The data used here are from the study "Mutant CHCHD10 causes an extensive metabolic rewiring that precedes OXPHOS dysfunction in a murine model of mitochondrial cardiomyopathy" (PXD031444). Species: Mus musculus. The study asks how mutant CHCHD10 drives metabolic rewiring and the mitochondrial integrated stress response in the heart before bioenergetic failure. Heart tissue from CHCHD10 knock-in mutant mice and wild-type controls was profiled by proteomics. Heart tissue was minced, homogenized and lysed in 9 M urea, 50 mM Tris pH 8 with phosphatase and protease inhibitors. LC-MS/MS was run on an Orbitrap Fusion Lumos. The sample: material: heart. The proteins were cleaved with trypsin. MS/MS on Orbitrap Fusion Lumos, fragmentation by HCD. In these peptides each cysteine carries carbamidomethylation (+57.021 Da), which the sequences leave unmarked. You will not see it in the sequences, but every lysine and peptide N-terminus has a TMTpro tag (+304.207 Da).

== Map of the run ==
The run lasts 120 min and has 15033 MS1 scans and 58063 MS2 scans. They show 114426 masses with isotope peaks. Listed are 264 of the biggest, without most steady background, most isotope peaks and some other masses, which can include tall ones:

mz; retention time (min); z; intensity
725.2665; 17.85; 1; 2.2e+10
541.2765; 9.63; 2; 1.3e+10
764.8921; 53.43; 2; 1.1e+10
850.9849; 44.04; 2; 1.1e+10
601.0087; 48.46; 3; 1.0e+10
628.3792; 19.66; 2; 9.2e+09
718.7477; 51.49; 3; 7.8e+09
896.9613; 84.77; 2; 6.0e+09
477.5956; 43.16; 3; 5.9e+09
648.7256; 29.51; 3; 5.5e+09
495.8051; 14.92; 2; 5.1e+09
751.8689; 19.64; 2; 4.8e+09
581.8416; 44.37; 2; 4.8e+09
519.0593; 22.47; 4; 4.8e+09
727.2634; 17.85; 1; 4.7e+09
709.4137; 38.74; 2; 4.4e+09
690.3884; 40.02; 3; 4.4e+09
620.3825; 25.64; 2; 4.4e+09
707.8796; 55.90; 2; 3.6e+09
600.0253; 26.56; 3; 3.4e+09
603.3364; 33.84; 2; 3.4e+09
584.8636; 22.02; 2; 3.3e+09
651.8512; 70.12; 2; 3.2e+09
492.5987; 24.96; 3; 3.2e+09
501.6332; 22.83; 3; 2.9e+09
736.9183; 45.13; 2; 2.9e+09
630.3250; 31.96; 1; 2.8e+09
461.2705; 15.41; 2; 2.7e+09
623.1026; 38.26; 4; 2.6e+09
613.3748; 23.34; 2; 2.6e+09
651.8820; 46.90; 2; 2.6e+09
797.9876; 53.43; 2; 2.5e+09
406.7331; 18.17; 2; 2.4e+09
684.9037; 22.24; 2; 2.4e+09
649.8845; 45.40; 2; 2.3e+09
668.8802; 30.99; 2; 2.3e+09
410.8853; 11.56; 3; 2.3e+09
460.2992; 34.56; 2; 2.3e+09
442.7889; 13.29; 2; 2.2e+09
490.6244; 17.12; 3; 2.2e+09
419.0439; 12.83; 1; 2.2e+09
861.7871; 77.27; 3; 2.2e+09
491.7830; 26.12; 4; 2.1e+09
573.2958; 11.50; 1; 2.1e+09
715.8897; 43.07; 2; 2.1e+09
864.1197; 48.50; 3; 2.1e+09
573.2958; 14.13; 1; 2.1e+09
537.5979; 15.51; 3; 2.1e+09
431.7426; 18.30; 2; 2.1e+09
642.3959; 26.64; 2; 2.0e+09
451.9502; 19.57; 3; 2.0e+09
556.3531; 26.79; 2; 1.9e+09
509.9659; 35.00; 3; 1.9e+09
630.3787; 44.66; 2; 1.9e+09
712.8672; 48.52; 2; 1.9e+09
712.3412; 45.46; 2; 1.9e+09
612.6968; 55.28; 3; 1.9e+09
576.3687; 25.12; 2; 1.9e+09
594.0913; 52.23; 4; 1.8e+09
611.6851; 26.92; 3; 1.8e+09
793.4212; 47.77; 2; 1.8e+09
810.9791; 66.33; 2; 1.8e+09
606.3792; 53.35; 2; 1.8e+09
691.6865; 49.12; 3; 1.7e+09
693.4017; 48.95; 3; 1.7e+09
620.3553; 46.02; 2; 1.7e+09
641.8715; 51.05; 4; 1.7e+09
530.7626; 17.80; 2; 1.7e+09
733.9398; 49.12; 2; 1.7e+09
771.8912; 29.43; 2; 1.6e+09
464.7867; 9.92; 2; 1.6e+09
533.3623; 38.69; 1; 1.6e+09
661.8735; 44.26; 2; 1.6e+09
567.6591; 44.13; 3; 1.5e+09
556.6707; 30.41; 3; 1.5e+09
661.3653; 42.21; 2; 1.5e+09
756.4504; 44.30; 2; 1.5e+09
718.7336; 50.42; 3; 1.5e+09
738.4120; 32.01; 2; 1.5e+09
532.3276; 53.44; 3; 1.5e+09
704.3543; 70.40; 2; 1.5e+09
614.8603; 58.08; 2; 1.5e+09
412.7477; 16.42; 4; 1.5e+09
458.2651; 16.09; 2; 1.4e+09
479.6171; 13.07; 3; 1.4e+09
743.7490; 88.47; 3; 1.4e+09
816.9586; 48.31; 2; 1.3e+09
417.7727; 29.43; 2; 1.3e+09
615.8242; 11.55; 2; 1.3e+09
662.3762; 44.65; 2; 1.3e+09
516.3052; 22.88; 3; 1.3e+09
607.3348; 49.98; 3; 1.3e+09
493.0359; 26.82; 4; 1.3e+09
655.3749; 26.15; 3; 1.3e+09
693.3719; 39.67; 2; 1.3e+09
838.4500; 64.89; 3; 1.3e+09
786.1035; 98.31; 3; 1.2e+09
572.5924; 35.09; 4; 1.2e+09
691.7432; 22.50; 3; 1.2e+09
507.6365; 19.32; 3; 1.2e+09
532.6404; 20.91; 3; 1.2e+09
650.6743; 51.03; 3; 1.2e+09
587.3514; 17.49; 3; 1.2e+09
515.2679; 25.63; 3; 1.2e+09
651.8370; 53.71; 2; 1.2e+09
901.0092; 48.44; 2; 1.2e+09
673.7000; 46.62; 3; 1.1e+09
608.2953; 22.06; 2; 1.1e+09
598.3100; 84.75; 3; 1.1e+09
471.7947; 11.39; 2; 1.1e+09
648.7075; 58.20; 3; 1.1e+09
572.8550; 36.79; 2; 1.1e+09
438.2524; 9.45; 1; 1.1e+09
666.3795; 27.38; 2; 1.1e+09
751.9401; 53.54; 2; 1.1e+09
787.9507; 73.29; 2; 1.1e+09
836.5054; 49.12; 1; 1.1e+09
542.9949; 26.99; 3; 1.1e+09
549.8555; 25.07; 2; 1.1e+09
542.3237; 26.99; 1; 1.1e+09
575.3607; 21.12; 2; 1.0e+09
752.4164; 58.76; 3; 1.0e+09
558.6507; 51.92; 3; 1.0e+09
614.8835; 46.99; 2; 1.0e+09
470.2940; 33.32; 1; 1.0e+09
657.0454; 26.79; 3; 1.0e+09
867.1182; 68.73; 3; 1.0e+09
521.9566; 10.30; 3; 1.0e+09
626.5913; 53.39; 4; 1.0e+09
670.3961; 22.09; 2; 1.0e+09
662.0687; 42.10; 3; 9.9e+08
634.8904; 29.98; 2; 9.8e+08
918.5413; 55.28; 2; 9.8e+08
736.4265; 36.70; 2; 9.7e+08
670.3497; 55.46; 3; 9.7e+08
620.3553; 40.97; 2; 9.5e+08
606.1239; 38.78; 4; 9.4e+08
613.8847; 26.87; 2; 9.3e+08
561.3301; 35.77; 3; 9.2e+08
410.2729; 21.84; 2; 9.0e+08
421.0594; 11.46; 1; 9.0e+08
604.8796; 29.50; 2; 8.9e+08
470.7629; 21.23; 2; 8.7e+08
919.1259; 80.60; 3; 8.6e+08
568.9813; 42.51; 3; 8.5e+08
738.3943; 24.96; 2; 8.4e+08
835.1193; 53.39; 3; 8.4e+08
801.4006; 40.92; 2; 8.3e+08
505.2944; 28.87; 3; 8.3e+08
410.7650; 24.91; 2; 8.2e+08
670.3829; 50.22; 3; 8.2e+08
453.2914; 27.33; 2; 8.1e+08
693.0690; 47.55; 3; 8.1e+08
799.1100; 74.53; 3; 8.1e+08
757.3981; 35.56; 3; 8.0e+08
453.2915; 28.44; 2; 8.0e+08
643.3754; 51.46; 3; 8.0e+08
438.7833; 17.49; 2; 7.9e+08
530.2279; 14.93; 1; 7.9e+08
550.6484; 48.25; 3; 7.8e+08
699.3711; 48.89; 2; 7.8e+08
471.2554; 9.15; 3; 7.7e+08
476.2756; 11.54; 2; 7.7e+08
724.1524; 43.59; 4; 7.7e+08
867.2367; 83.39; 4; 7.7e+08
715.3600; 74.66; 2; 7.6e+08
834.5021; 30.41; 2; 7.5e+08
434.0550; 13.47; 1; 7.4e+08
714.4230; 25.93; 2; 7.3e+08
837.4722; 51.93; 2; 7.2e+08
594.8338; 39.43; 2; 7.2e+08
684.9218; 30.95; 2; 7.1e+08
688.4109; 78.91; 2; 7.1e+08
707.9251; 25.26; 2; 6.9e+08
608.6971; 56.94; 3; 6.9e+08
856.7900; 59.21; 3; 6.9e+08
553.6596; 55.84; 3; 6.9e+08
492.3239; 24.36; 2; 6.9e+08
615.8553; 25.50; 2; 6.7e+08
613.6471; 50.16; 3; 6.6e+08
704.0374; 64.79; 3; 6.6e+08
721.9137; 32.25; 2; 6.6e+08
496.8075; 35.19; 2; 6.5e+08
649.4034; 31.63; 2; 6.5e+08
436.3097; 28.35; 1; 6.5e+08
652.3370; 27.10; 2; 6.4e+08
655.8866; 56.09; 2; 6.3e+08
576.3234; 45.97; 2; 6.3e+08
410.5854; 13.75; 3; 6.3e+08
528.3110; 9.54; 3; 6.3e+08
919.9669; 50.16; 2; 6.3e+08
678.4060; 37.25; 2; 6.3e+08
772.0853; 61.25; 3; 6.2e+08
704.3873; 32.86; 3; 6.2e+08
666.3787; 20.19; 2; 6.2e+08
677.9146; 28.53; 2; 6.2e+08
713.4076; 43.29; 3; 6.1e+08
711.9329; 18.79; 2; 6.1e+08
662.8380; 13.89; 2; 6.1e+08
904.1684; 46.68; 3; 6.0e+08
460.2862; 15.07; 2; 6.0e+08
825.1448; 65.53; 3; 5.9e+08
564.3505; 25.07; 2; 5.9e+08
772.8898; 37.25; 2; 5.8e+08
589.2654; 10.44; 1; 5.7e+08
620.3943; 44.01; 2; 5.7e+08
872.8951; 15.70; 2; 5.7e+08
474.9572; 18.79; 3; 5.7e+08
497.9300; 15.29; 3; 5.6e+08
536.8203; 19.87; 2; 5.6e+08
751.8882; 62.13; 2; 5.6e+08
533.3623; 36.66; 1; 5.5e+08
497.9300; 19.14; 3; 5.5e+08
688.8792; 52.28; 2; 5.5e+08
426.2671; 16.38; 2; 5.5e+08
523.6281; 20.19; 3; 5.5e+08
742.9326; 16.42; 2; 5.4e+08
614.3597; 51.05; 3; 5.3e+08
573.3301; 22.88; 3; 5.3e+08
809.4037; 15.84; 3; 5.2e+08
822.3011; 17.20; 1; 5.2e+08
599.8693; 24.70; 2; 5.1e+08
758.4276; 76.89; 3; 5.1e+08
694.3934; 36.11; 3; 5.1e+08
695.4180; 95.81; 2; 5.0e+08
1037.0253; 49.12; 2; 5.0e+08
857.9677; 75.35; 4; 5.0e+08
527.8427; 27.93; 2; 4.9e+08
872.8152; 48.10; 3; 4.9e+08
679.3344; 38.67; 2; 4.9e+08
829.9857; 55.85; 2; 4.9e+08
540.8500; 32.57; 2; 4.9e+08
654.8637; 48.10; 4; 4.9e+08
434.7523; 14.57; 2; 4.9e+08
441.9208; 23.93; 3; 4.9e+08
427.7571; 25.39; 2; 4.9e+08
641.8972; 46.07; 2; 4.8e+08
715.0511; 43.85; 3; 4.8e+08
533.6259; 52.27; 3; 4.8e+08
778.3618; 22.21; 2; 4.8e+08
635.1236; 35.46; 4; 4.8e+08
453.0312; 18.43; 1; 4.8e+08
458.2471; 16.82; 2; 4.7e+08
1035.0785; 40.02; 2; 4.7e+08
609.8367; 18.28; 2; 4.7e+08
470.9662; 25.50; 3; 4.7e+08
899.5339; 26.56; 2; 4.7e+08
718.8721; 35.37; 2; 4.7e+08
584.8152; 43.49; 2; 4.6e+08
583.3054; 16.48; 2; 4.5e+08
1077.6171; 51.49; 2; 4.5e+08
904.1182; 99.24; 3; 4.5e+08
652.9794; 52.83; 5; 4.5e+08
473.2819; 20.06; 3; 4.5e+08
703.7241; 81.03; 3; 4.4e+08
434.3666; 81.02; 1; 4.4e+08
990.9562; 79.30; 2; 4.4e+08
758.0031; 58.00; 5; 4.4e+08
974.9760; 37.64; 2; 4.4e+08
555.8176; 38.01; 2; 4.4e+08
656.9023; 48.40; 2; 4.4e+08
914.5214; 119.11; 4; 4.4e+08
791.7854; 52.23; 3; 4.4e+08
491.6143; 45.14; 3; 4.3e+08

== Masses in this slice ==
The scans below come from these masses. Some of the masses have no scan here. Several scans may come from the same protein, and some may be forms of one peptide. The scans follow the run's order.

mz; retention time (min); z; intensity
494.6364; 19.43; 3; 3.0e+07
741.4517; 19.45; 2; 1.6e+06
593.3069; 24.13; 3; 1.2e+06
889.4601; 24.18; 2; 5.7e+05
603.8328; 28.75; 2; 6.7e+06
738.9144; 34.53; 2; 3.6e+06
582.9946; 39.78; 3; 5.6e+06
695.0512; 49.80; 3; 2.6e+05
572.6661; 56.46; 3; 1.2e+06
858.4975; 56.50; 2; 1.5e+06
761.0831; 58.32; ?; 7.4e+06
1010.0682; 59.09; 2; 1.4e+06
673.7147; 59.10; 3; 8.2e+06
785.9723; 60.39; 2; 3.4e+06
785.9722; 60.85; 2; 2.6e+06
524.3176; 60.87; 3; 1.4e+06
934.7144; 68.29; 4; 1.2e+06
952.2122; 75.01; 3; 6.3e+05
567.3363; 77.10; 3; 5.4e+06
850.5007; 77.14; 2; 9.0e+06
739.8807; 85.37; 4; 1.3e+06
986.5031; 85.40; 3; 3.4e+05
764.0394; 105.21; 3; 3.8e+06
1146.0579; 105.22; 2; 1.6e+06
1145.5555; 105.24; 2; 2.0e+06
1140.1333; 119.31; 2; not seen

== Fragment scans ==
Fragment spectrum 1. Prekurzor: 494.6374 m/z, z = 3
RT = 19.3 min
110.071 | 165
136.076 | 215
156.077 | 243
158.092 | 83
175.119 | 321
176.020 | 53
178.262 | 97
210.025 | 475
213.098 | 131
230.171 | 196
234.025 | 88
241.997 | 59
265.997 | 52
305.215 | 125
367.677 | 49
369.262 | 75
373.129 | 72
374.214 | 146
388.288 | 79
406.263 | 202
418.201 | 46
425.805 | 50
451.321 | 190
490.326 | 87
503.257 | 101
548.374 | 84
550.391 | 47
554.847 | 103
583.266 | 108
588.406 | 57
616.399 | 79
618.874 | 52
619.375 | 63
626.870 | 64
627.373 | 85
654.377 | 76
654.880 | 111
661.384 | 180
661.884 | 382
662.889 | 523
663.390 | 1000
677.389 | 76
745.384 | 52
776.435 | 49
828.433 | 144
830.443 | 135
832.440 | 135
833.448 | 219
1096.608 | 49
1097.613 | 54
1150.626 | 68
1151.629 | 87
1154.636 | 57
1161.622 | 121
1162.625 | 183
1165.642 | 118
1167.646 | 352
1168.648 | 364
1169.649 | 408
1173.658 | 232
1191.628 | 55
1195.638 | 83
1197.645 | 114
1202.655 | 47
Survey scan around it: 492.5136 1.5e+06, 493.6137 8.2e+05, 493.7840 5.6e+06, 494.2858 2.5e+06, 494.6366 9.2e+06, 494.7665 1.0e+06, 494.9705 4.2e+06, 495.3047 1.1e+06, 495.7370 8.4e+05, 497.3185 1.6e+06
Explained peaks: {"175.119": "y1", "374.214": "y3", "503.257": "y4", "745.384": "y6", "369.262": "b1++", "425.805": "b2++", "490.326": "b3++", "554.847": "b4++", "618.874": "b5++", "158.092": "y1-NH3", "305.215": "cleaved tag", "619.375": "b5++ 13C"}
Sequence: KLEEQAR
Reliability: 90%
Could also be: none in contention
Source protein: Src substrate cortactin (Cttn, Q60598)

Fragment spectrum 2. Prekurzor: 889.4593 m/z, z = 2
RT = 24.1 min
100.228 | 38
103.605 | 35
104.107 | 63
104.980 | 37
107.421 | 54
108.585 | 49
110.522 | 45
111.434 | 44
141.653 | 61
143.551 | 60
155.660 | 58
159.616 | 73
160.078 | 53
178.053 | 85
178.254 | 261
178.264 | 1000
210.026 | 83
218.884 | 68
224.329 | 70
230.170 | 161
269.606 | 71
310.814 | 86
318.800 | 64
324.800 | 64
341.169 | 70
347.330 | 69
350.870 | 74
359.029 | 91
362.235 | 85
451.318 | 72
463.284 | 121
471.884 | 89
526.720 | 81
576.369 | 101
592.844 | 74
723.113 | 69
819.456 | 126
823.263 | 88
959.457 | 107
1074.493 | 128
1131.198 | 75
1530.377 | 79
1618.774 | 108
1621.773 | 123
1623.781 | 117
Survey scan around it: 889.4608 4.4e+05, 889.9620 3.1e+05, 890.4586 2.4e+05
Explained peaks: {"451.318": "y1", "959.457": "y5", "1074.493": "y6", "362.235": "b1", "463.284": "b2", "576.369": "b3", "819.456": "b5"}
Sequence: GTIQDCSTCK
Reliability: 99%
Could also be: none in contention
Source protein: Integrin alpha-1 (Itga1, Q3V3R4)

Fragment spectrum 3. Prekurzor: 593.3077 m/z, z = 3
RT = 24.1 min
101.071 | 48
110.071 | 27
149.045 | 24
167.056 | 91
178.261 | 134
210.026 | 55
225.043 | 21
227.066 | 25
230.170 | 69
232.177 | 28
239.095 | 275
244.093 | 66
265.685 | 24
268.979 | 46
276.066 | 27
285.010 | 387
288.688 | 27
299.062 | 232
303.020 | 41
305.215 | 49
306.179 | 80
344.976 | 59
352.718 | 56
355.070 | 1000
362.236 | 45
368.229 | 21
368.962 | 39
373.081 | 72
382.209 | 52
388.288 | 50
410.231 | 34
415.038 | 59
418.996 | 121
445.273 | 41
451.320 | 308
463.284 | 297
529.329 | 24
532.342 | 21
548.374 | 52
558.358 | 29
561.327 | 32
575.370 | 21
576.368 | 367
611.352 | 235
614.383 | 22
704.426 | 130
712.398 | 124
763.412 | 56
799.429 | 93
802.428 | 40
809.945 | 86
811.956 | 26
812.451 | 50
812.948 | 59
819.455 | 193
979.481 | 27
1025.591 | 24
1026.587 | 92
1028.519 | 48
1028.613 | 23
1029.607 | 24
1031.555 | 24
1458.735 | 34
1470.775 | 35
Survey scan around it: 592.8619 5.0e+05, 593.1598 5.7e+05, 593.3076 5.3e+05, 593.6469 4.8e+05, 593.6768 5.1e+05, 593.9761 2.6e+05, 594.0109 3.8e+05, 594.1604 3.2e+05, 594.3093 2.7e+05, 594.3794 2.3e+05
Same neutral mass as scan 2, in a different charge state and at about the same time. The peaks in common include scan 2's b1, b2, b3, b5 and y1.
Explained peaks: {"451.320": "y1", "611.352": "y2", "306.179": "y2++", "712.398": "y3", "799.429": "y4", "362.236": "b1", "463.284": "b2", "576.368": "b3", "704.426": "b4", "819.455": "b5", "979.481": "b6", "445.273": "b2-H2O", "558.358": "b3-H2O", "802.428": "b5-NH3", "548.374": "a3", "101.071": "imm(Q)", "305.215": "cleaved tag"}
Sequence: GTIQDCSTCK
Reliability: 99%
Could also be: none in contention
Source protein: Integrin alpha-1 (Itga1, Q3V3R4)

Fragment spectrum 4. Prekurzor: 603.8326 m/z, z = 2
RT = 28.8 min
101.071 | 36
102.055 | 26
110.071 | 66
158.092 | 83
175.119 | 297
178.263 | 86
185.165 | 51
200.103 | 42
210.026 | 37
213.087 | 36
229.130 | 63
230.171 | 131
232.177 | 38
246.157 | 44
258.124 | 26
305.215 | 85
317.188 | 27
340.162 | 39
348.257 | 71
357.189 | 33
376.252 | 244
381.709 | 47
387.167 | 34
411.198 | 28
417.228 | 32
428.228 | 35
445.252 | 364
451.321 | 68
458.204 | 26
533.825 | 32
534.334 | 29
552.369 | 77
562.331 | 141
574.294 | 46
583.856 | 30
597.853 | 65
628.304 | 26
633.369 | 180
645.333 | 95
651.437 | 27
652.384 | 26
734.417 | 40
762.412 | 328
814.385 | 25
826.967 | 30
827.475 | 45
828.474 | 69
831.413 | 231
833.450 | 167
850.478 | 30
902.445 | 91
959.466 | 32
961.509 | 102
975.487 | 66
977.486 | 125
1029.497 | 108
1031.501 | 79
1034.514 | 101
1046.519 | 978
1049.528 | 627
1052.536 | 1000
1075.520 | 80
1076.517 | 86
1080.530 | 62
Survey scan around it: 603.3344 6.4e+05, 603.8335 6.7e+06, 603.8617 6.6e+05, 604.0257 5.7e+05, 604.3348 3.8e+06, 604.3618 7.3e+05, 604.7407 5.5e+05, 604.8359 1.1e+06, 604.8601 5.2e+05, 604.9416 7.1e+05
Explained peaks: {"175.119": "y1", "246.157": "y2", "445.252": "y4", "574.294": "y5", "645.333": "y6", "831.413": "y7", "376.252": "b1", "562.331": "b2", "633.369": "b3", "762.412": "b4", "833.450": "b5", "961.509": "b6", "158.092": "y1-NH3", "229.130": "y2-NH3", "357.189": "y3-NH3", "428.228": "y4-NH3", "628.304": "y6-NH3", "814.385": "y7-NH3", "348.257": "a1", "534.334": "a2", "734.417": "a4", "387.167": "int(WAE)", "458.204": "int(WAEA)", "101.071": "imm(Q)", "102.055": "imm(E)", "305.215": "cleaved tag"}
Sequence: AWAEAQAR
Reliability: 99%
Could also be: none in contention
Source protein: LIM domain only 7 (Lmo7, A0AAQ4VMW3)

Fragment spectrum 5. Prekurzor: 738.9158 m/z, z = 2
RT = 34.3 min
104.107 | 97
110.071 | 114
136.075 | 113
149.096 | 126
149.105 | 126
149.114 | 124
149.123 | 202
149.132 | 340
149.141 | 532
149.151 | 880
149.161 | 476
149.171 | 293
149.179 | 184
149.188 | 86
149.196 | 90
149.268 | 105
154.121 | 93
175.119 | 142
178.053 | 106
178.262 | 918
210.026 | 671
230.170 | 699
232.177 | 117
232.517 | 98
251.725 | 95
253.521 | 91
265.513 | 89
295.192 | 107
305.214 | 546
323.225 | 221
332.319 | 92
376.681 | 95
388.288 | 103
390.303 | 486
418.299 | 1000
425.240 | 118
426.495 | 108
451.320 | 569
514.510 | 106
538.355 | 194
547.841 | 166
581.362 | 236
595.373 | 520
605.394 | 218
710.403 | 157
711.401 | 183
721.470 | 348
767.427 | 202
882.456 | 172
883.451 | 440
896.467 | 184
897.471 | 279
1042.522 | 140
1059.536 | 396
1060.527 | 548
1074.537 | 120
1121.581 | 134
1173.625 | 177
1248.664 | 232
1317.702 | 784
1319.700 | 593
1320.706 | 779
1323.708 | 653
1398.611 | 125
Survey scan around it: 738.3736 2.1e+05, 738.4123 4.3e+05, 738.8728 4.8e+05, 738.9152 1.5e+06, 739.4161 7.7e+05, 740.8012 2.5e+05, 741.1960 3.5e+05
Explained peaks: {"451.320": "y1", "538.355": "y2", "595.373": "y3", "710.403": "y4", "896.467": "y6", "1059.536": "y7", "418.299": "b1", "581.362": "b2", "767.427": "b4", "882.456": "b5", "390.303": "a1", "136.075": "imm(Y)", "305.214": "cleaved tag"}
Sequence: IYGEN(+0.98)GSK
Reliability: 99%
Could also be: none in contention
Source protein: LIM domain only 7 (Lmo7, A0AAQ4VMW3)

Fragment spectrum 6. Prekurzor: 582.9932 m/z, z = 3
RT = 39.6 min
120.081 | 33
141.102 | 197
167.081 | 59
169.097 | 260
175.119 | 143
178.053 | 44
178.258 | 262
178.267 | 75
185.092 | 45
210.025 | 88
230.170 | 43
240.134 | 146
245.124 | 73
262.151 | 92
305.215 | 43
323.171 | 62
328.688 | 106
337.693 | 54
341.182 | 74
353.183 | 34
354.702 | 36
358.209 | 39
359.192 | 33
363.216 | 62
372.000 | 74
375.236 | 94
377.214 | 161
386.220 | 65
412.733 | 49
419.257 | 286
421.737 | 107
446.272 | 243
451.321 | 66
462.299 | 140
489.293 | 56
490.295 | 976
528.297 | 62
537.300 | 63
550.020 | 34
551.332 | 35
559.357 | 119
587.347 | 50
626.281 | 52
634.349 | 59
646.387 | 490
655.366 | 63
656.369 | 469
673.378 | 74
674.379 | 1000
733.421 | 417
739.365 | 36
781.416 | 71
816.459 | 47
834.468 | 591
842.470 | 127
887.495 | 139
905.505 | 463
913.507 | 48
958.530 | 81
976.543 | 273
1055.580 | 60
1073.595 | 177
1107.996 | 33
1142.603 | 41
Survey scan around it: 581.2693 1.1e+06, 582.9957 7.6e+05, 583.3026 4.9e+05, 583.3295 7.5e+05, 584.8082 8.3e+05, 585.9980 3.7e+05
Explained peaks: {"175.119": "y1", "262.151": "y2", "375.236": "y3", "446.272": "y4", "559.357": "y5", "646.387": "y6", "733.421": "y7", "834.468": "y8", "905.505": "y9", "976.543": "y10", "1073.595": "y11", "537.300": "y11++", "419.257": "b1", "490.295": "b2", "587.347": "b3", "674.379": "b4", "842.470": "b6", "913.507": "b7", "245.124": "y2-NH3", "358.209": "y3-NH3", "816.459": "y8-H2O", "887.495": "y9-H2O", "958.530": "y10-H2O", "1055.580": "y11-H2O", "528.297": "y11-H2O++", "656.369": "b4-H2O", "462.299": "a2", "141.102": "int(AP-CO)", "167.081": "int(PS-H2O)", "169.097": "int(AP)", "185.092": "int(PS)", "240.134": "int(PAA)", "341.182": "int(PAAT)", "353.183": "int(APSP)", "359.192": "int(SSLA)", "305.215": "cleaved tag"}
Sequence: NAPSPAATSSLAISR
Reliability: 99%
Could also be: none in contention
Source protein: L-2-hydroxyglutarate dehydrogenase, mitochondrial (L2hgdh, Q91YP0)

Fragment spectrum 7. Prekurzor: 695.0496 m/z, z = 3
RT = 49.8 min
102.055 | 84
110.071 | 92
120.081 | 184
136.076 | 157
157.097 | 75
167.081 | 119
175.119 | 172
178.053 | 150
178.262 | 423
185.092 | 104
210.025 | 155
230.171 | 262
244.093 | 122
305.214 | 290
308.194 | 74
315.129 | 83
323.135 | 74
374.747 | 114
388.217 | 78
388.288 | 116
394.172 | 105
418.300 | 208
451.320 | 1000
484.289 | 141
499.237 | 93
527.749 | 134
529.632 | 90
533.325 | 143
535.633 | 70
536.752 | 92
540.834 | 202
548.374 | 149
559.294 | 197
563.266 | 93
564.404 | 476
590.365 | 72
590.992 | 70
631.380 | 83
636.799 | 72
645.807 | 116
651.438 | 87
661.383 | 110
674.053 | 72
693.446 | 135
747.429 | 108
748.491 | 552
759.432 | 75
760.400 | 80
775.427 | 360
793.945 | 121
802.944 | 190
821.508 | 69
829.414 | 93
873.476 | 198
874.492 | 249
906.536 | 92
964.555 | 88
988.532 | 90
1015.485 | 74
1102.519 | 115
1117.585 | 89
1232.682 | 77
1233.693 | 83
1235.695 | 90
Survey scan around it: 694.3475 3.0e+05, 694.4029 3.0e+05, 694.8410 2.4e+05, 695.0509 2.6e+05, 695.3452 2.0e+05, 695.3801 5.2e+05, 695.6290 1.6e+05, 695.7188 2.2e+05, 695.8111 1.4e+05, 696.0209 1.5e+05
Explained peaks: {"451.320": "y1", "564.404": "y2", "651.438": "y3", "748.491": "y4", "374.747": "y4++", "418.300": "b1", "533.325": "b2", "661.383": "b3", "775.427": "b4", "874.492": "b5", "988.532": "b6", "1117.585": "b7", "747.429": "a4", "315.129": "int(NEA)", "102.055": "imm(E)", "305.214": "cleaved tag"}
Sequence: LDQNVNEAM(+15.99)PSLK
Reliability: 99%
Could also be: none in contention
Source protein: Keratinocyte-associated transmembrane protein 2 (Kct2, Q8K201) (or a close relative)

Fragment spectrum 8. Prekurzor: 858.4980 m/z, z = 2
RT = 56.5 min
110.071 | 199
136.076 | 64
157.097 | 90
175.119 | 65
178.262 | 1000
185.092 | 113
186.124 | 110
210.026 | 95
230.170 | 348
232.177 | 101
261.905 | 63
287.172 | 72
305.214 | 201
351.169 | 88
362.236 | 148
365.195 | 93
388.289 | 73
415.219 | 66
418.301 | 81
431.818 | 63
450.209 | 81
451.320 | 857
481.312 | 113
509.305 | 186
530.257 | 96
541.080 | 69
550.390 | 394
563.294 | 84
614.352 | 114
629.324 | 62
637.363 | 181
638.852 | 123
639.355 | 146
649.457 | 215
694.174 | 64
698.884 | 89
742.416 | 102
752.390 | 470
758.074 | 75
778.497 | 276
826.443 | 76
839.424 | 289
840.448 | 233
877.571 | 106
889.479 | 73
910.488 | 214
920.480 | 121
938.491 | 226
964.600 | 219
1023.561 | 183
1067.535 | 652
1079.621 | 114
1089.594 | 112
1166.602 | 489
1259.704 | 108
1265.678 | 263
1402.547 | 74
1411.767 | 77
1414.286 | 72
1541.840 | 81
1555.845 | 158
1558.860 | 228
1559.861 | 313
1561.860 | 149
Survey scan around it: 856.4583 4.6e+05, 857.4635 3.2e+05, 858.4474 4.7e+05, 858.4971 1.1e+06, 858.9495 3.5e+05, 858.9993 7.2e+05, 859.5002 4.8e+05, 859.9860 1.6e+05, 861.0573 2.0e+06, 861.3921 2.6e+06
Explained peaks: {"451.320": "y1", "550.390": "y2", "649.457": "y3", "778.497": "y4", "877.571": "y5", "964.600": "y6", "1079.621": "y7", "362.236": "b1", "509.305": "b2", "637.363": "b3", "752.390": "b4", "839.424": "b5", "938.491": "b6", "1067.535": "b7", "1166.602": "b8", "1265.678": "b9", "920.480": "b6-H2O", "481.312": "a2", "415.219": "int(SVEV)", "305.214": "cleaved tag"}
Sequence: GFQDSVEVVK
Reliability: 99%
Could also be: none in contention
Source protein: Keratinocyte-associated transmembrane protein 2 (Kct2, Q8K201) (or a close relative)

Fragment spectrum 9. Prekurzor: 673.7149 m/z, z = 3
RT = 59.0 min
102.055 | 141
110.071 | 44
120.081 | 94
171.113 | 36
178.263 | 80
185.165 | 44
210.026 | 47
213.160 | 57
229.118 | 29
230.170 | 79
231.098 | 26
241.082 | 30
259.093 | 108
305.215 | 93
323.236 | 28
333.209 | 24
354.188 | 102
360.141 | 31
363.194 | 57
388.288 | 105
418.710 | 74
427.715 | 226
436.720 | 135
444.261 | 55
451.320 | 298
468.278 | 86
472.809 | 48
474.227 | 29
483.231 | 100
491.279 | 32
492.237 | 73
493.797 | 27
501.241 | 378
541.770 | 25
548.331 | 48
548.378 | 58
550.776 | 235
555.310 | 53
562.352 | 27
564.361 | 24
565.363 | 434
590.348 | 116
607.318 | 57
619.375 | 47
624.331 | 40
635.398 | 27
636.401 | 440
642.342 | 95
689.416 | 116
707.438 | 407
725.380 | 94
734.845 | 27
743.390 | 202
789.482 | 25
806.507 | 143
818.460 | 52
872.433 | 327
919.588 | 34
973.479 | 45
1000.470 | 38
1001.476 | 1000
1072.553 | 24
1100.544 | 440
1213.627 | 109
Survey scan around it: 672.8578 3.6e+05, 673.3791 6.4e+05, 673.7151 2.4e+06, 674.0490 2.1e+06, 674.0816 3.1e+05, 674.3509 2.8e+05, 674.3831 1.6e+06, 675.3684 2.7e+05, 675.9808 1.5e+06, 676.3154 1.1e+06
Explained peaks: {"451.320": "y1", "565.363": "y2", "636.401": "y3", "707.438": "y4", "806.507": "y5", "919.588": "y6", "468.278": "b1", "555.310": "b2", "642.342": "b3", "743.390": "b4", "872.433": "b5", "1001.476": "b6", "1100.544": "b7", "1213.627": "b8", "548.331": "y2-NH3", "619.375": "y3-NH3", "789.482": "y5-NH3", "624.331": "b3-H2O", "725.380": "b4-H2O", "973.479": "a6", "1072.553": "a7", "171.113": "int(VA)", "185.165": "int(VL-CO)", "213.160": "int(VL)", "229.118": "int(EV)", "231.098": "int(TE)", "241.082": "int(EE-H2O)", "259.093": "int(EE)", "360.141": "int(TEE)", "102.055": "imm(E)", "305.215": "cleaved tag"}
Sequence: YSSTEEVLVAANK
Reliability: 99%
Could also be: none in contention
Source protein: Integrin alpha-1 (Itga1, Q3V3R4)

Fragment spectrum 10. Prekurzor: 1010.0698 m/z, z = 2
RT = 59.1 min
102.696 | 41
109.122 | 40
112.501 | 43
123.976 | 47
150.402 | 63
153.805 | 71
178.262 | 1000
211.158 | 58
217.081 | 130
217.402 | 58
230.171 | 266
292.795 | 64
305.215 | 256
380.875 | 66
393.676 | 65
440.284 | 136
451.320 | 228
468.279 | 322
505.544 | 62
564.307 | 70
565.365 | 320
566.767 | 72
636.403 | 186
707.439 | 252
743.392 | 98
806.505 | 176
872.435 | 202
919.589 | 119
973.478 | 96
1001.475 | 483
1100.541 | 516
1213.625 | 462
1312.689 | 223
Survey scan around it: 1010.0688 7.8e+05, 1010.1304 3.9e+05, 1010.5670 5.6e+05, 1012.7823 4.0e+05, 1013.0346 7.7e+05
The same neutral mass as scan 9, at another charge and at about the same time. Shared peaks include scan 9's b7, b8, y1, y2, y3, y4, y5 and y6.
Explained peaks: {"451.320": "y1", "565.365": "y2", "636.403": "y3", "707.439": "y4", "806.505": "y5", "919.589": "y6", "468.279": "b1", "743.392": "b4", "872.435": "b5", "1001.475": "b6", "1100.541": "b7", "1213.625": "b8", "1312.689": "b9", "440.284": "a1", "973.478": "a6", "305.215": "cleaved tag"}
Sequence: YSSTEEVLVAANK
Reliability: 99%
Could also be: none in contention
Source protein: Integrin alpha-1 (Itga1, Q3V3R4)

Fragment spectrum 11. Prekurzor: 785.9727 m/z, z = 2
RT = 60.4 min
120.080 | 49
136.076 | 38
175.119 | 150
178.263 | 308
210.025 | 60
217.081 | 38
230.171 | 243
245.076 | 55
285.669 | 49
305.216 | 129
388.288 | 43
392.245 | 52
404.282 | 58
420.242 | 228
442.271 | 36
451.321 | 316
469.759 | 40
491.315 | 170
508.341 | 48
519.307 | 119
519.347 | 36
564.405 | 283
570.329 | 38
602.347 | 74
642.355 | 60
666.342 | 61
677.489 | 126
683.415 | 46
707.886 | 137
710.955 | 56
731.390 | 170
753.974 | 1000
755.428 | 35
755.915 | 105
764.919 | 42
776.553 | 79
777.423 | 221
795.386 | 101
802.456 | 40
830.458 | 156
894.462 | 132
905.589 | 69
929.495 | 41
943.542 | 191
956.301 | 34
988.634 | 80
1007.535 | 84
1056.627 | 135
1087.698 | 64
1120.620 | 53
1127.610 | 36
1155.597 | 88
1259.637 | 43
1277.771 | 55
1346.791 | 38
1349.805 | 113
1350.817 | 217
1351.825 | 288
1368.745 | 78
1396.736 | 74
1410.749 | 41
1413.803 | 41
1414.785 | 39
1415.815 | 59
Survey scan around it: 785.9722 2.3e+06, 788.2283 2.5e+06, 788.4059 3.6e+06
Explained peaks: {"451.321": "y1", "564.405": "y2", "677.489": "y3", "776.553": "y4", "905.589": "y5", "420.242": "b1", "519.307": "b2", "666.342": "b3", "795.386": "b4", "894.462": "b5", "1007.535": "b6", "1120.620": "b7", "988.634": "y6-CH4SO", "1087.698": "y7-CH4SO", "602.347": "b3-CH4SO", "731.390": "b4-CH4SO", "830.458": "b5-CH4SO", "943.542": "b6-CH4SO", "1056.627": "b7-CH4SO", "392.245": "a1", "491.315": "a2", "753.974": "prec-CH4SO++", "305.216": "cleaved tag"}
Sequence: DVM(+15.99)EVILK
Reliability: 99%
Could also be: none in contention
Source protein: L-2-hydroxyglutarate dehydrogenase, mitochondrial (L2hgdh, Q91YP0)

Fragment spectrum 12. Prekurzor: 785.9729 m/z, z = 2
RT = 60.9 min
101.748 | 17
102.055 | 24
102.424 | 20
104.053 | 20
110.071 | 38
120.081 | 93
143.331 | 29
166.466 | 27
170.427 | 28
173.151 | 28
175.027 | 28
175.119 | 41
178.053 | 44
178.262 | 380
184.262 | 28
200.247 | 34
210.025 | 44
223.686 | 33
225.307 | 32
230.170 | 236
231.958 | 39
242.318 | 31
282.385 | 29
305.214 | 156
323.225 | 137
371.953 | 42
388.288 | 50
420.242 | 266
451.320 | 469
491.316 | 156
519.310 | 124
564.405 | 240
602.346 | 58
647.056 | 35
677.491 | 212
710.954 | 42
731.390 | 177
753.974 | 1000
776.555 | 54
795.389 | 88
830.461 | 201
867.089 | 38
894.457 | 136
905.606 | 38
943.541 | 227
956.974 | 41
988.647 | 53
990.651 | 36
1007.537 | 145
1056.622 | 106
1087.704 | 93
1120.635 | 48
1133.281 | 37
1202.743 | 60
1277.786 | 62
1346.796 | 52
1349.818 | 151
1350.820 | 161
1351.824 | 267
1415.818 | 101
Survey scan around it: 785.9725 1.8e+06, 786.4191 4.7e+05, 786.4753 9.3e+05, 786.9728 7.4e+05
The same precursor as scan 11. Recurring here: scan 11's b5, b6, b7, y1, y2, y3, y4 and y5.
Explained peaks: {"451.320": "y1", "564.405": "y2", "677.491": "y3", "776.555": "y4", "905.606": "y5", "420.242": "b1", "519.310": "b2", "795.389": "b4", "894.457": "b5", "1007.537": "b6", "1120.635": "b7", "1087.704": "y7-CH4SO", "602.346": "b3-CH4SO", "731.390": "b4-CH4SO", "830.461": "b5-CH4SO", "943.541": "b6-CH4SO", "1056.622": "b7-CH4SO", "491.316": "a2", "753.974": "prec-CH4SO++", "102.055": "imm(E)", "104.053": "imm(M)", "305.214": "cleaved tag"}
Sequence: DVM(+15.99)EVILK
Reliability: 99%
Could also be: none in contention
Source protein: L-2-hydroxyglutarate dehydrogenase, mitochondrial (L2hgdh, Q91YP0)

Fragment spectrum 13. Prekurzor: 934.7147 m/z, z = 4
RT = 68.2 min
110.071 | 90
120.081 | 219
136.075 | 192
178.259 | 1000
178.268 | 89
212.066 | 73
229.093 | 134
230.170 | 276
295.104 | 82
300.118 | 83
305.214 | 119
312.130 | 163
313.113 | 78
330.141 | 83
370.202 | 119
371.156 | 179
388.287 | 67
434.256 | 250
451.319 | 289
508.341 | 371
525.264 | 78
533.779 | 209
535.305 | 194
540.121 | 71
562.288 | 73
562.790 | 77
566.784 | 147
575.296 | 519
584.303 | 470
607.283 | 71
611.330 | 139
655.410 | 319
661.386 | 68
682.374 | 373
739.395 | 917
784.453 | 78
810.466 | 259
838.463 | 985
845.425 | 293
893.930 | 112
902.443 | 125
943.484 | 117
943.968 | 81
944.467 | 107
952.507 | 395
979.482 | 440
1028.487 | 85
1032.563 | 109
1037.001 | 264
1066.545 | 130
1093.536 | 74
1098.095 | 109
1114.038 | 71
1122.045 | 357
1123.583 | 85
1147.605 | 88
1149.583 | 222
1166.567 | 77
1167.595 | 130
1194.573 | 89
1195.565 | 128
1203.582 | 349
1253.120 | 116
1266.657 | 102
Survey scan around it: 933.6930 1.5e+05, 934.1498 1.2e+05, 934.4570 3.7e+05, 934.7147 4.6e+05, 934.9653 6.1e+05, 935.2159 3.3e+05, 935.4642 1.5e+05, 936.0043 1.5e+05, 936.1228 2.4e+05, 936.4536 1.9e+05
Explained peaks: {"451.319": "y1", "508.341": "y2", "655.410": "y3", "784.453": "y4", "1032.563": "y6", "1147.605": "y7", "845.425": "y12++", "902.443": "y13++", "434.256": "b1", "535.305": "b2", "682.374": "b3", "739.395": "b4", "838.463": "b5", "952.507": "b6", "1066.545": "b7", "1167.595": "b8", "1266.657": "b9", "893.930": "y13-NH3++", "1149.583": "b8-H2O", "810.466": "a5", "229.093": "int(NN)", "312.130": "int(NNT-H2O)", "330.141": "int(NNT)", "120.081": "imm(F)", "136.075": "imm(Y)", "305.214": "cleaved tag"}
Sequence: ETFGVNNTVYGIDAM(+15.99)NPSSRDDFTEFGK
Reliability: 90%
Could also be: none in contention
Source protein: Eukaryotic translation initiation factor 3 subunit J-A (Eif3j1, Q3UGC7) (or a close relative)

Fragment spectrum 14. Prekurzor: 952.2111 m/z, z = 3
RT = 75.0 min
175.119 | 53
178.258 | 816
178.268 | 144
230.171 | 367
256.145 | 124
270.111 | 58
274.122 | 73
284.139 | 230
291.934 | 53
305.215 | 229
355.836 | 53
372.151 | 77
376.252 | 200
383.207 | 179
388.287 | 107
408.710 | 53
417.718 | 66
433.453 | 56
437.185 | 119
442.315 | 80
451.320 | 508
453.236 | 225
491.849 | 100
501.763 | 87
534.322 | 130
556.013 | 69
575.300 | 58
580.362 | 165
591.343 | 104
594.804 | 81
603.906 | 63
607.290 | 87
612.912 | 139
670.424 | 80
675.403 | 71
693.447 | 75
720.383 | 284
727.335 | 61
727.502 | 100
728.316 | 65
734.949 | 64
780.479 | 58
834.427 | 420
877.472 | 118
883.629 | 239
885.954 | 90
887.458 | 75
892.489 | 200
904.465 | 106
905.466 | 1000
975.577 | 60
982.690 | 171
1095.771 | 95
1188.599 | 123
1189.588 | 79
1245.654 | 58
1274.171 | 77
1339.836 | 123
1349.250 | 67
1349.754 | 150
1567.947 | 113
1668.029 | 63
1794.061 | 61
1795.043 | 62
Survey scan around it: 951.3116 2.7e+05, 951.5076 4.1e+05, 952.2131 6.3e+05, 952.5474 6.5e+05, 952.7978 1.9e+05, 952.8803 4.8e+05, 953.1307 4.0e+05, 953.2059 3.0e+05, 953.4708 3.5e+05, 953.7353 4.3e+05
Explained peaks: {"451.320": "y1", "883.629": "y2", "442.315": "y2++", "982.690": "y3", "491.849": "y3++", "1095.771": "y4", "612.912": "y5++", "1339.836": "y6", "670.424": "y6++", "734.949": "y7++", "1567.947": "y8", "975.577": "y11++", "376.252": "b1", "534.322": "b3", "591.343": "b4", "720.383": "b5", "834.427": "b6", "905.466": "b7", "1188.599": "b9", "603.906": "y5-H2O++", "887.458": "b7-H2O", "877.472": "a7", "256.145": "int(PW-CO)", "284.139": "int(PW)", "372.151": "int(GENA)", "383.207": "int(PWV)", "305.215": "cleaved tag"}
Sequence: AGTGENAPWVVEDELVKK
Reliability: 99%
Could also be: none in contention
Source protein: Tyrosine-protein kinase BAZ1B (Baz1b, Q9Z277)

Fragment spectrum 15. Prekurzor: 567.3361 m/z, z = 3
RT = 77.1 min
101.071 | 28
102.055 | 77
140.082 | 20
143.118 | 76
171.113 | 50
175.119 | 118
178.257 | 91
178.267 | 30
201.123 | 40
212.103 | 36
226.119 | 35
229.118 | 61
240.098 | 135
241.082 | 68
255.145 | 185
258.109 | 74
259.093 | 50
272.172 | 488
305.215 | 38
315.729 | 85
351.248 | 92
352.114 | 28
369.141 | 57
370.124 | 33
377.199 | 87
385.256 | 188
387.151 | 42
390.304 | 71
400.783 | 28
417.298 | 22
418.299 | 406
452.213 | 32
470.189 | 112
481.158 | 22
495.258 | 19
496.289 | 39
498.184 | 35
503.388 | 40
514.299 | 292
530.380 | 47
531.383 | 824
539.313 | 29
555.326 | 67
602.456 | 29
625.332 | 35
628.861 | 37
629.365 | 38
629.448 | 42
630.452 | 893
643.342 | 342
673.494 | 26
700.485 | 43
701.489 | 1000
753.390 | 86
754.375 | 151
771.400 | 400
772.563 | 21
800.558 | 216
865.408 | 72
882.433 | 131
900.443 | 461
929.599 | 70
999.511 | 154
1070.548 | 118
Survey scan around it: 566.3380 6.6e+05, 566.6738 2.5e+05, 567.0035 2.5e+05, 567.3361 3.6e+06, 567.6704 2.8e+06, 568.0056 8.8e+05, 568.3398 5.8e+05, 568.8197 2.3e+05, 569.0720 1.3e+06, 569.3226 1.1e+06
Explained peaks: {"175.119": "y1", "272.172": "y2", "385.256": "y3", "514.299": "y4", "643.342": "y5", "771.400": "y6", "900.443": "y7", "999.511": "y8", "1070.548": "y9", "418.299": "b1", "531.383": "b2", "630.452": "b3", "701.489": "b4", "800.558": "b5", "929.599": "b6", "255.145": "y2-NH3", "496.289": "y4-H2O", "625.332": "y5-H2O", "753.390": "y6-H2O", "754.375": "y6-NH3", "377.199": "y6-H2O++", "882.433": "y7-H2O", "390.304": "a1", "503.388": "a2", "602.456": "a3", "673.494": "a4", "772.563": "a5", "143.118": "int(VA-CO)", "171.113": "int(VA)", "201.123": "int(VE-CO)", "229.118": "int(VE)", "240.098": "int(EQ-H2O)", "241.082": "int(EE-H2O)", "258.109": "int(EQ)", "259.093": "int(EE)", "369.141": "int(EQE-H2O)", "387.151": "int(EQE)", "101.071": "imm(Q)", "102.055": "imm(E)", "305.215": "cleaved tag"}
Sequence: LIVAVEQEEIPR
Reliability: 99%
Could also be: none in contention
Source protein: L-2-hydroxyglutarate dehydrogenase, mitochondrial (L2hgdh, Q91YP0)

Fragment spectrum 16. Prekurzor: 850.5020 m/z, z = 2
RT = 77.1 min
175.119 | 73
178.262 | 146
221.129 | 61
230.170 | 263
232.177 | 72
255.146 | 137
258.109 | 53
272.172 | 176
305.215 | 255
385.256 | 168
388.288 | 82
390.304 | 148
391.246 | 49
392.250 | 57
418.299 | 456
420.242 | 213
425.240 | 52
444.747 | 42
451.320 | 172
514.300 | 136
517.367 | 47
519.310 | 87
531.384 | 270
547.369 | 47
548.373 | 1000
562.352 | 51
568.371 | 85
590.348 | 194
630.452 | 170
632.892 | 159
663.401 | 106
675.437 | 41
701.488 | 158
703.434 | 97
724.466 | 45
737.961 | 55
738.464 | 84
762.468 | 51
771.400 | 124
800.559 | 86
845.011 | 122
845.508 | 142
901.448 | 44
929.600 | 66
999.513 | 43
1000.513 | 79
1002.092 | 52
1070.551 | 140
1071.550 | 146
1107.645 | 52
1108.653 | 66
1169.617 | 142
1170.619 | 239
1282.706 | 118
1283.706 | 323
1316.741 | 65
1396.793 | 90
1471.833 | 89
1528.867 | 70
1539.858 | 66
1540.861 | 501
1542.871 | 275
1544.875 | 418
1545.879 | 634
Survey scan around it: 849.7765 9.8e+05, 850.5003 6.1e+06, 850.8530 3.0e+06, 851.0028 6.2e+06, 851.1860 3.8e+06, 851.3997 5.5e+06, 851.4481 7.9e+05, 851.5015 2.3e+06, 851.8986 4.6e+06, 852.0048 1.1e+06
Same neutral mass as scan 15, in a different charge state and at about the same time. Shared peaks include that scan's b6, y1, y2, y3, y4, y6, y8 and y9.
Explained peaks: {"175.119": "y1", "272.172": "y2", "385.256": "y3", "514.300": "y4", "771.400": "y6", "999.513": "y8", "1070.551": "y9", "1169.617": "y10", "1282.706": "y11", "418.299": "b1", "531.384": "b2", "630.452": "b3", "701.488": "b4", "800.559": "b5", "929.600": "b6", "255.146": "y2-NH3", "390.304": "a1", "305.215": "cleaved tag", "1071.550": "y9 13C"}
Sequence: LIVAVEQEEIPR
Reliability: 99%
Could also be: none in contention
Source protein: L-2-hydroxyglutarate dehydrogenase, mitochondrial (L2hgdh, Q91YP0)

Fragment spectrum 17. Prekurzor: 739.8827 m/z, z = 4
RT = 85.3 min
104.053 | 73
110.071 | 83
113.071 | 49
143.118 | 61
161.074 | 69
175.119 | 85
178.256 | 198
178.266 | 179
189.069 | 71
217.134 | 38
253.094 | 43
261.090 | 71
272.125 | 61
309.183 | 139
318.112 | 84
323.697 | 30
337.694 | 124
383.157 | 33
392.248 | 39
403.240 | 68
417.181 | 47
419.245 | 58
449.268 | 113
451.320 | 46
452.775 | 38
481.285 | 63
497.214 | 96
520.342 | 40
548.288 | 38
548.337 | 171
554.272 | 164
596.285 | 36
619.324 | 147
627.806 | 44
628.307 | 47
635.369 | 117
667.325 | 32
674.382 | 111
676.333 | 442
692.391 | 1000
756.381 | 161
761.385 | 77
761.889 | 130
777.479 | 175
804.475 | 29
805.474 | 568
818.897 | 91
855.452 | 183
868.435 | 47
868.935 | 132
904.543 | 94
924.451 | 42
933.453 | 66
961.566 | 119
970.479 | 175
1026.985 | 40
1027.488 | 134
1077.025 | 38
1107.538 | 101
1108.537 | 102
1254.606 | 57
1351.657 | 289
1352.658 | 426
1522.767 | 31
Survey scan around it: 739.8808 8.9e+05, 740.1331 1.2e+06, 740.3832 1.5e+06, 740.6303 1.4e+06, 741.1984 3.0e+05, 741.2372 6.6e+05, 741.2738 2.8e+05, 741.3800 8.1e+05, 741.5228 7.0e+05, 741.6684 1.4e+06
Explained peaks: {"175.119": "y1", "419.245": "y3", "548.288": "y4", "619.324": "y5", "756.381": "y6", "855.452": "y7", "970.479": "y8", "1107.538": "y9", "554.272": "y9++", "1254.606": "y10", "627.806": "y10++", "1351.657": "y11", "676.333": "y11++", "761.385": "y13++", "818.897": "y14++", "868.435": "y15++", "1026.985": "y18++", "392.248": "b1", "449.268": "b2", "548.337": "b3", "635.369": "b4", "692.391": "b5", "805.474": "b6", "904.543": "b7", "961.566": "b8", "667.325": "y11-H2O++", "924.451": "y16-NH3++", "674.382": "b5-H2O", "520.342": "a3", "777.479": "a6", "161.074": "int(GM-CO)", "189.069": "int(GM)", "253.094": "int(HD)", "261.090": "int(ME)", "272.125": "int(VDG)", "318.112": "int(GME)", "417.181": "int(VGME)", "497.214": "int(PFHD)", "596.285": "int(PFHDV)", "104.053": "imm(M)", "110.071": "imm(H)", "628.307": "y10++ 13C", "761.889": "y13++ 13C", "1108.537": "y9 13C", "1352.658": "y11 13C"}
Sequence: SGVSGIVGMEVDGLPFHDVHAEMIR
Reliability: 99%
Could also be: none in contention
Source protein: D-glutamate cyclase, mitochondrial (Dglucy, Q8BH86)

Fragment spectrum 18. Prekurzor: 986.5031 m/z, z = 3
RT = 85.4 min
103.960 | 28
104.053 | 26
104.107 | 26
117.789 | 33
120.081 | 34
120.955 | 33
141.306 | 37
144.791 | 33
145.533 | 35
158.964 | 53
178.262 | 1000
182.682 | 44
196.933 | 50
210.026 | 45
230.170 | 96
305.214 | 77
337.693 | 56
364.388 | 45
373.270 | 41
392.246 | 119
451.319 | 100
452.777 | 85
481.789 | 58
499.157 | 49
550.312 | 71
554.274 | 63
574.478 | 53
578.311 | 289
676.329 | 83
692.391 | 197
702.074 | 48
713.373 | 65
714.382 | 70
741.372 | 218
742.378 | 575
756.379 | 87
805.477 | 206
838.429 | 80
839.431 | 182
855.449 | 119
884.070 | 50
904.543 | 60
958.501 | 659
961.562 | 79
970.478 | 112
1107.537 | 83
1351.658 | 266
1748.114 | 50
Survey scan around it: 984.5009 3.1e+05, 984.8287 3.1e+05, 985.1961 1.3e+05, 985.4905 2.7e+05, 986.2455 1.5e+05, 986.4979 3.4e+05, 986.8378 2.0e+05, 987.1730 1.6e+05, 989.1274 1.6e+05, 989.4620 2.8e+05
Explained peaks: {"756.379": "y6", "855.449": "y7", "970.478": "y8", "1107.537": "y9", "554.274": "y9++", "1351.658": "y11", "676.329": "y11++", "392.246": "b1", "692.391": "b5", "805.477": "b6", "904.543": "b7", "961.562": "b8", "838.429": "y7-NH3", "104.053": "imm(M)", "120.081": "imm(F)", "305.214": "cleaved tag", "839.431": "y7-NH3 13C"}
Sequence: SGVSGIVGMEVDGLPFHDVHAEMIR picked at isotope +1
Reliability: 90%
Could also be: none in contention
Source protein: D-glutamate cyclase, mitochondrial (Dglucy, Q8BH86)

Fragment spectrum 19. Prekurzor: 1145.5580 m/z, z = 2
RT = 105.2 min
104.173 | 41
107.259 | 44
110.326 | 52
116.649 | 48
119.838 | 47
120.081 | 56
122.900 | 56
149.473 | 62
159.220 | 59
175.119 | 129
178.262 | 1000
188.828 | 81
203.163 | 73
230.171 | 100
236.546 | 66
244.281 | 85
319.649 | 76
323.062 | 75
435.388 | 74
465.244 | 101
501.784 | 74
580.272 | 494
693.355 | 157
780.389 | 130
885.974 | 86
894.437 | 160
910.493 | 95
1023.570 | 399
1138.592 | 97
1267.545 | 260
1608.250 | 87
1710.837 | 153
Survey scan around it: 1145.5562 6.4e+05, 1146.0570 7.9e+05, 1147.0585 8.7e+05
Explained peaks: {"175.119": "y1", "1023.570": "y9", "1138.592": "y10", "1710.837": "y15", "465.244": "b1", "580.272": "b2", "693.355": "b3", "780.389": "b4", "894.437": "b5", "1267.545": "b8", "120.081": "imm(F)"}
Sequence: CDLSNEEDILSMFSAVR
Reliability: 99%
Could also be: none in contention
Source protein: Dehydrogenase/reductase SDR family member 11 (Dhrs11, Q3U0B3)

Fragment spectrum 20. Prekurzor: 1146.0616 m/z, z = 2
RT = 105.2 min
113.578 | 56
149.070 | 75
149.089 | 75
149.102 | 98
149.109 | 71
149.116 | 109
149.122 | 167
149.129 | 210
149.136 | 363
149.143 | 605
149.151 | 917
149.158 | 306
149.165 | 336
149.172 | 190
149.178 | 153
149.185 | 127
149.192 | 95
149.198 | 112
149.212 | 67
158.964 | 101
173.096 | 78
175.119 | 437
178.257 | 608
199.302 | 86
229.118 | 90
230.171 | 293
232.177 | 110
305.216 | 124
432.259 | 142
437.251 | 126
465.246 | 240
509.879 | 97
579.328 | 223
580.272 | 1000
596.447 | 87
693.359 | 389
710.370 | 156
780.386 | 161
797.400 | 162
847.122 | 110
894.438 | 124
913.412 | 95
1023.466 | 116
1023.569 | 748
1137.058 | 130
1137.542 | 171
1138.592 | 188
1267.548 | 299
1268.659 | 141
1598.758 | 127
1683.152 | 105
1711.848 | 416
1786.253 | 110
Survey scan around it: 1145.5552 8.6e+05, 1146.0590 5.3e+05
Explained peaks: {"175.119": "y1", "432.259": "y4", "579.328": "y5", "710.370": "y6", "797.400": "y7", "1023.569": "y9", "1138.592": "y10", "465.246": "b1", "580.272": "b2", "693.359": "b3", "780.386": "b4", "894.438": "b5", "1023.466": "b6", "1267.548": "b8", "437.251": "a1", "1137.058": "prec-NH3++", "305.216": "cleaved tag"}
Sequence: CDLSNEEDILSMFSAVR picked at isotope +1
Reliability: 99%
Could also be: none in contention
Source protein: Dehydrogenase/reductase SDR family member 11 (Dhrs11, Q3U0B3)

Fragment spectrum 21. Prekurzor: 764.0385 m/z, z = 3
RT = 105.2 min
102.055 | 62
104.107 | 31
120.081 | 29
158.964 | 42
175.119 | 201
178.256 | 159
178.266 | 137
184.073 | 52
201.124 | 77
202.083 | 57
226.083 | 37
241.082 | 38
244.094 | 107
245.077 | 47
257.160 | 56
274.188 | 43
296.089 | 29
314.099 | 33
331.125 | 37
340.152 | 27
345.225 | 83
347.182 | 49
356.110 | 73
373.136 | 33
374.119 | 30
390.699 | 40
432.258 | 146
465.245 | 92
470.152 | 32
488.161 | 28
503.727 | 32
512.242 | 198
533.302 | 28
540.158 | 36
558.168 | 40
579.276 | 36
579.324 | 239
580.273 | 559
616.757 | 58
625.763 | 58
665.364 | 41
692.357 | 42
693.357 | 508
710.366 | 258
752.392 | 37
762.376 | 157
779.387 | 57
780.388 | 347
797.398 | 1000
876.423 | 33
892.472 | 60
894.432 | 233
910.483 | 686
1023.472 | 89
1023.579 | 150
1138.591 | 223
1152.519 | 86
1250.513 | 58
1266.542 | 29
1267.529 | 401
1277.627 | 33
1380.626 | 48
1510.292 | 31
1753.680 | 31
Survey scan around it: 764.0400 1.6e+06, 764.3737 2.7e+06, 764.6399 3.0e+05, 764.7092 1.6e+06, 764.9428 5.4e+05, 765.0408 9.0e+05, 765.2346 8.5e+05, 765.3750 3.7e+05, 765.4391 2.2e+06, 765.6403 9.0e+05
Same neutral mass as scan 19, at another charge and at about the same time. Shared peaks include that scan's b1, b2, b3, b4, b5, y1 and y10.
Explained peaks: {"175.119": "y1", "274.188": "y2", "345.225": "y3", "432.258": "y4", "579.324": "y5", "710.366": "y6", "797.398": "y7", "910.483": "y8", "1138.591": "y10", "465.245": "b1", "580.273": "b2", "693.357": "b3", "780.388": "b4", "894.432": "b5", "1023.472": "b6", "1152.519": "b7", "1380.626": "b9", "257.160": "y2-NH3", "692.357": "y6-H2O", "779.387": "y7-H2O", "892.472": "y8-H2O", "762.376": "b4-H2O", "876.423": "b5-H2O", "1250.513": "b8-NH3", "665.364": "a3", "752.392": "a4", "184.073": "int(SN-H2O)", "201.124": "int(LS)", "202.083": "int(SN)", "226.083": "int(NE-H2O)", "244.094": "int(NE)", "245.077": "int(ED)", "331.125": "int(SNE)", "356.110": "int(EED-H2O)", "373.136": "int(NEE)", "374.119": "int(EED)", "488.161": "int(NEED)", "102.055": "imm(E)", "120.081": "imm(F)"}
Sequence: CDLSNEEDILSMFSAVR
Reliability: 99%
Could also be: none in contention
Source protein: Dehydrogenase/reductase SDR family member 11 (Dhrs11, Q3U0B3)

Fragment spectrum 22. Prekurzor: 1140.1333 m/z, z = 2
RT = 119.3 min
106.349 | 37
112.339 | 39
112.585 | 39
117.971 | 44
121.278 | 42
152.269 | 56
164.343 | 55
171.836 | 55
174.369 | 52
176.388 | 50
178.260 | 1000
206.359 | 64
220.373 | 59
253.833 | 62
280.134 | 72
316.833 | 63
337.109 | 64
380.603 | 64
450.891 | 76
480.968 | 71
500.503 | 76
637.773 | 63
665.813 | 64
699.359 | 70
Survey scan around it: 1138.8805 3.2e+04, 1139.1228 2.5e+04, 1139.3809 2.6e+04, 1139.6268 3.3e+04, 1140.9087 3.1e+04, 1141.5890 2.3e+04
Explained peaks: none made
Sequence: no peptide assigned

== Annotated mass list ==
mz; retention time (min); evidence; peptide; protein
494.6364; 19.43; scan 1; KLEEQAR; Cttn
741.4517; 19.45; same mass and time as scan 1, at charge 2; KLEEQAR; Cttn
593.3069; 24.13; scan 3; GTIQDCSTCK; Itga1
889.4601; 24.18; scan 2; GTIQDCSTCK; Itga1
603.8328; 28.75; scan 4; AWAEAQAR; Lmo7
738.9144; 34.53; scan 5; IYGEN(+0.98)GSK; Lmo7
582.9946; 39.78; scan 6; NAPSPAATSSLAISR; L2hgdh
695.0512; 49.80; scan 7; LDQNVNEAM(+15.99)PSLK; Kct2 (or a close relative)
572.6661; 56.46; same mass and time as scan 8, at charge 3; GFQDSVEVVK; Kct2 (or a close relative)
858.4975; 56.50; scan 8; GFQDSVEVVK; Kct2 (or a close relative)
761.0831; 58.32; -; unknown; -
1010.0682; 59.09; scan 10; YSSTEEVLVAANK; Itga1
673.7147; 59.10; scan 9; YSSTEEVLVAANK; Itga1
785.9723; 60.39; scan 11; DVM(+15.99)EVILK; L2hgdh
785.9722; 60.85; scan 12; DVM(+15.99)EVILK; L2hgdh
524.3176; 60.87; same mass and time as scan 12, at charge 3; DVM(+15.99)EVILK; L2hgdh
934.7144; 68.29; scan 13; ETFGVNNTVYGIDAM(+15.99)NPSSRDDFTEFGK; Eif3j1 (or a close relative)
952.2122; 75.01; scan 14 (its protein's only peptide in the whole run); AGTGENAPWVVEDELVKK; Baz1b (rests on one peptide)
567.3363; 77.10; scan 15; LIVAVEQEEIPR; L2hgdh
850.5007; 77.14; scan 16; LIVAVEQEEIPR; L2hgdh
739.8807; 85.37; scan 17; SGVSGIVGMEVDGLPFHDVHAEMIR; Dglucy
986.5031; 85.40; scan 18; SGVSGIVGMEVDGLPFHDVHAEMIR picked at isotope +1; Dglucy
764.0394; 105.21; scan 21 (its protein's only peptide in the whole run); CDLSNEEDILSMFSAVR; Dhrs11 (rests on one peptide)
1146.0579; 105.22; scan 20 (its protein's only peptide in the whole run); CDLSNEEDILSMFSAVR picked at isotope +1; Dhrs11 (rests on one peptide)
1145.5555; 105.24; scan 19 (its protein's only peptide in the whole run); CDLSNEEDILSMFSAVR; Dhrs11 (rests on one peptide)
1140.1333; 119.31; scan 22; unknown; -

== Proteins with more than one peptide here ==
- Scans 2, 3, 9 and 10: 2 peptides of Integrin alpha-1 (Itga1, Q3V3R4). These scans cover residues 227-239 and 1057-1066 of its 1179 residues.
- Scans 4 and 5: 2 peptides of LIM domain only 7 (Lmo7, A0AAQ4VMW3). These scans cover residues 644-651 and 1381-1388 of its 1713 residues.
- Scans 6, 11, 12, 15 and 16: 3 peptides of L-2-hydroxyglutarate dehydrogenase, mitochondrial (L2hgdh, Q91YP0). These scans cover residues 138-149, 348-355 and 438-452 of its 464 residues.
- Scans 7 and 8: 2 peptides of Keratinocyte-associated transmembrane protein 2 (Kct2, Q8K201). These scans cover residues 173-182 and 240-252 of its 259 residues.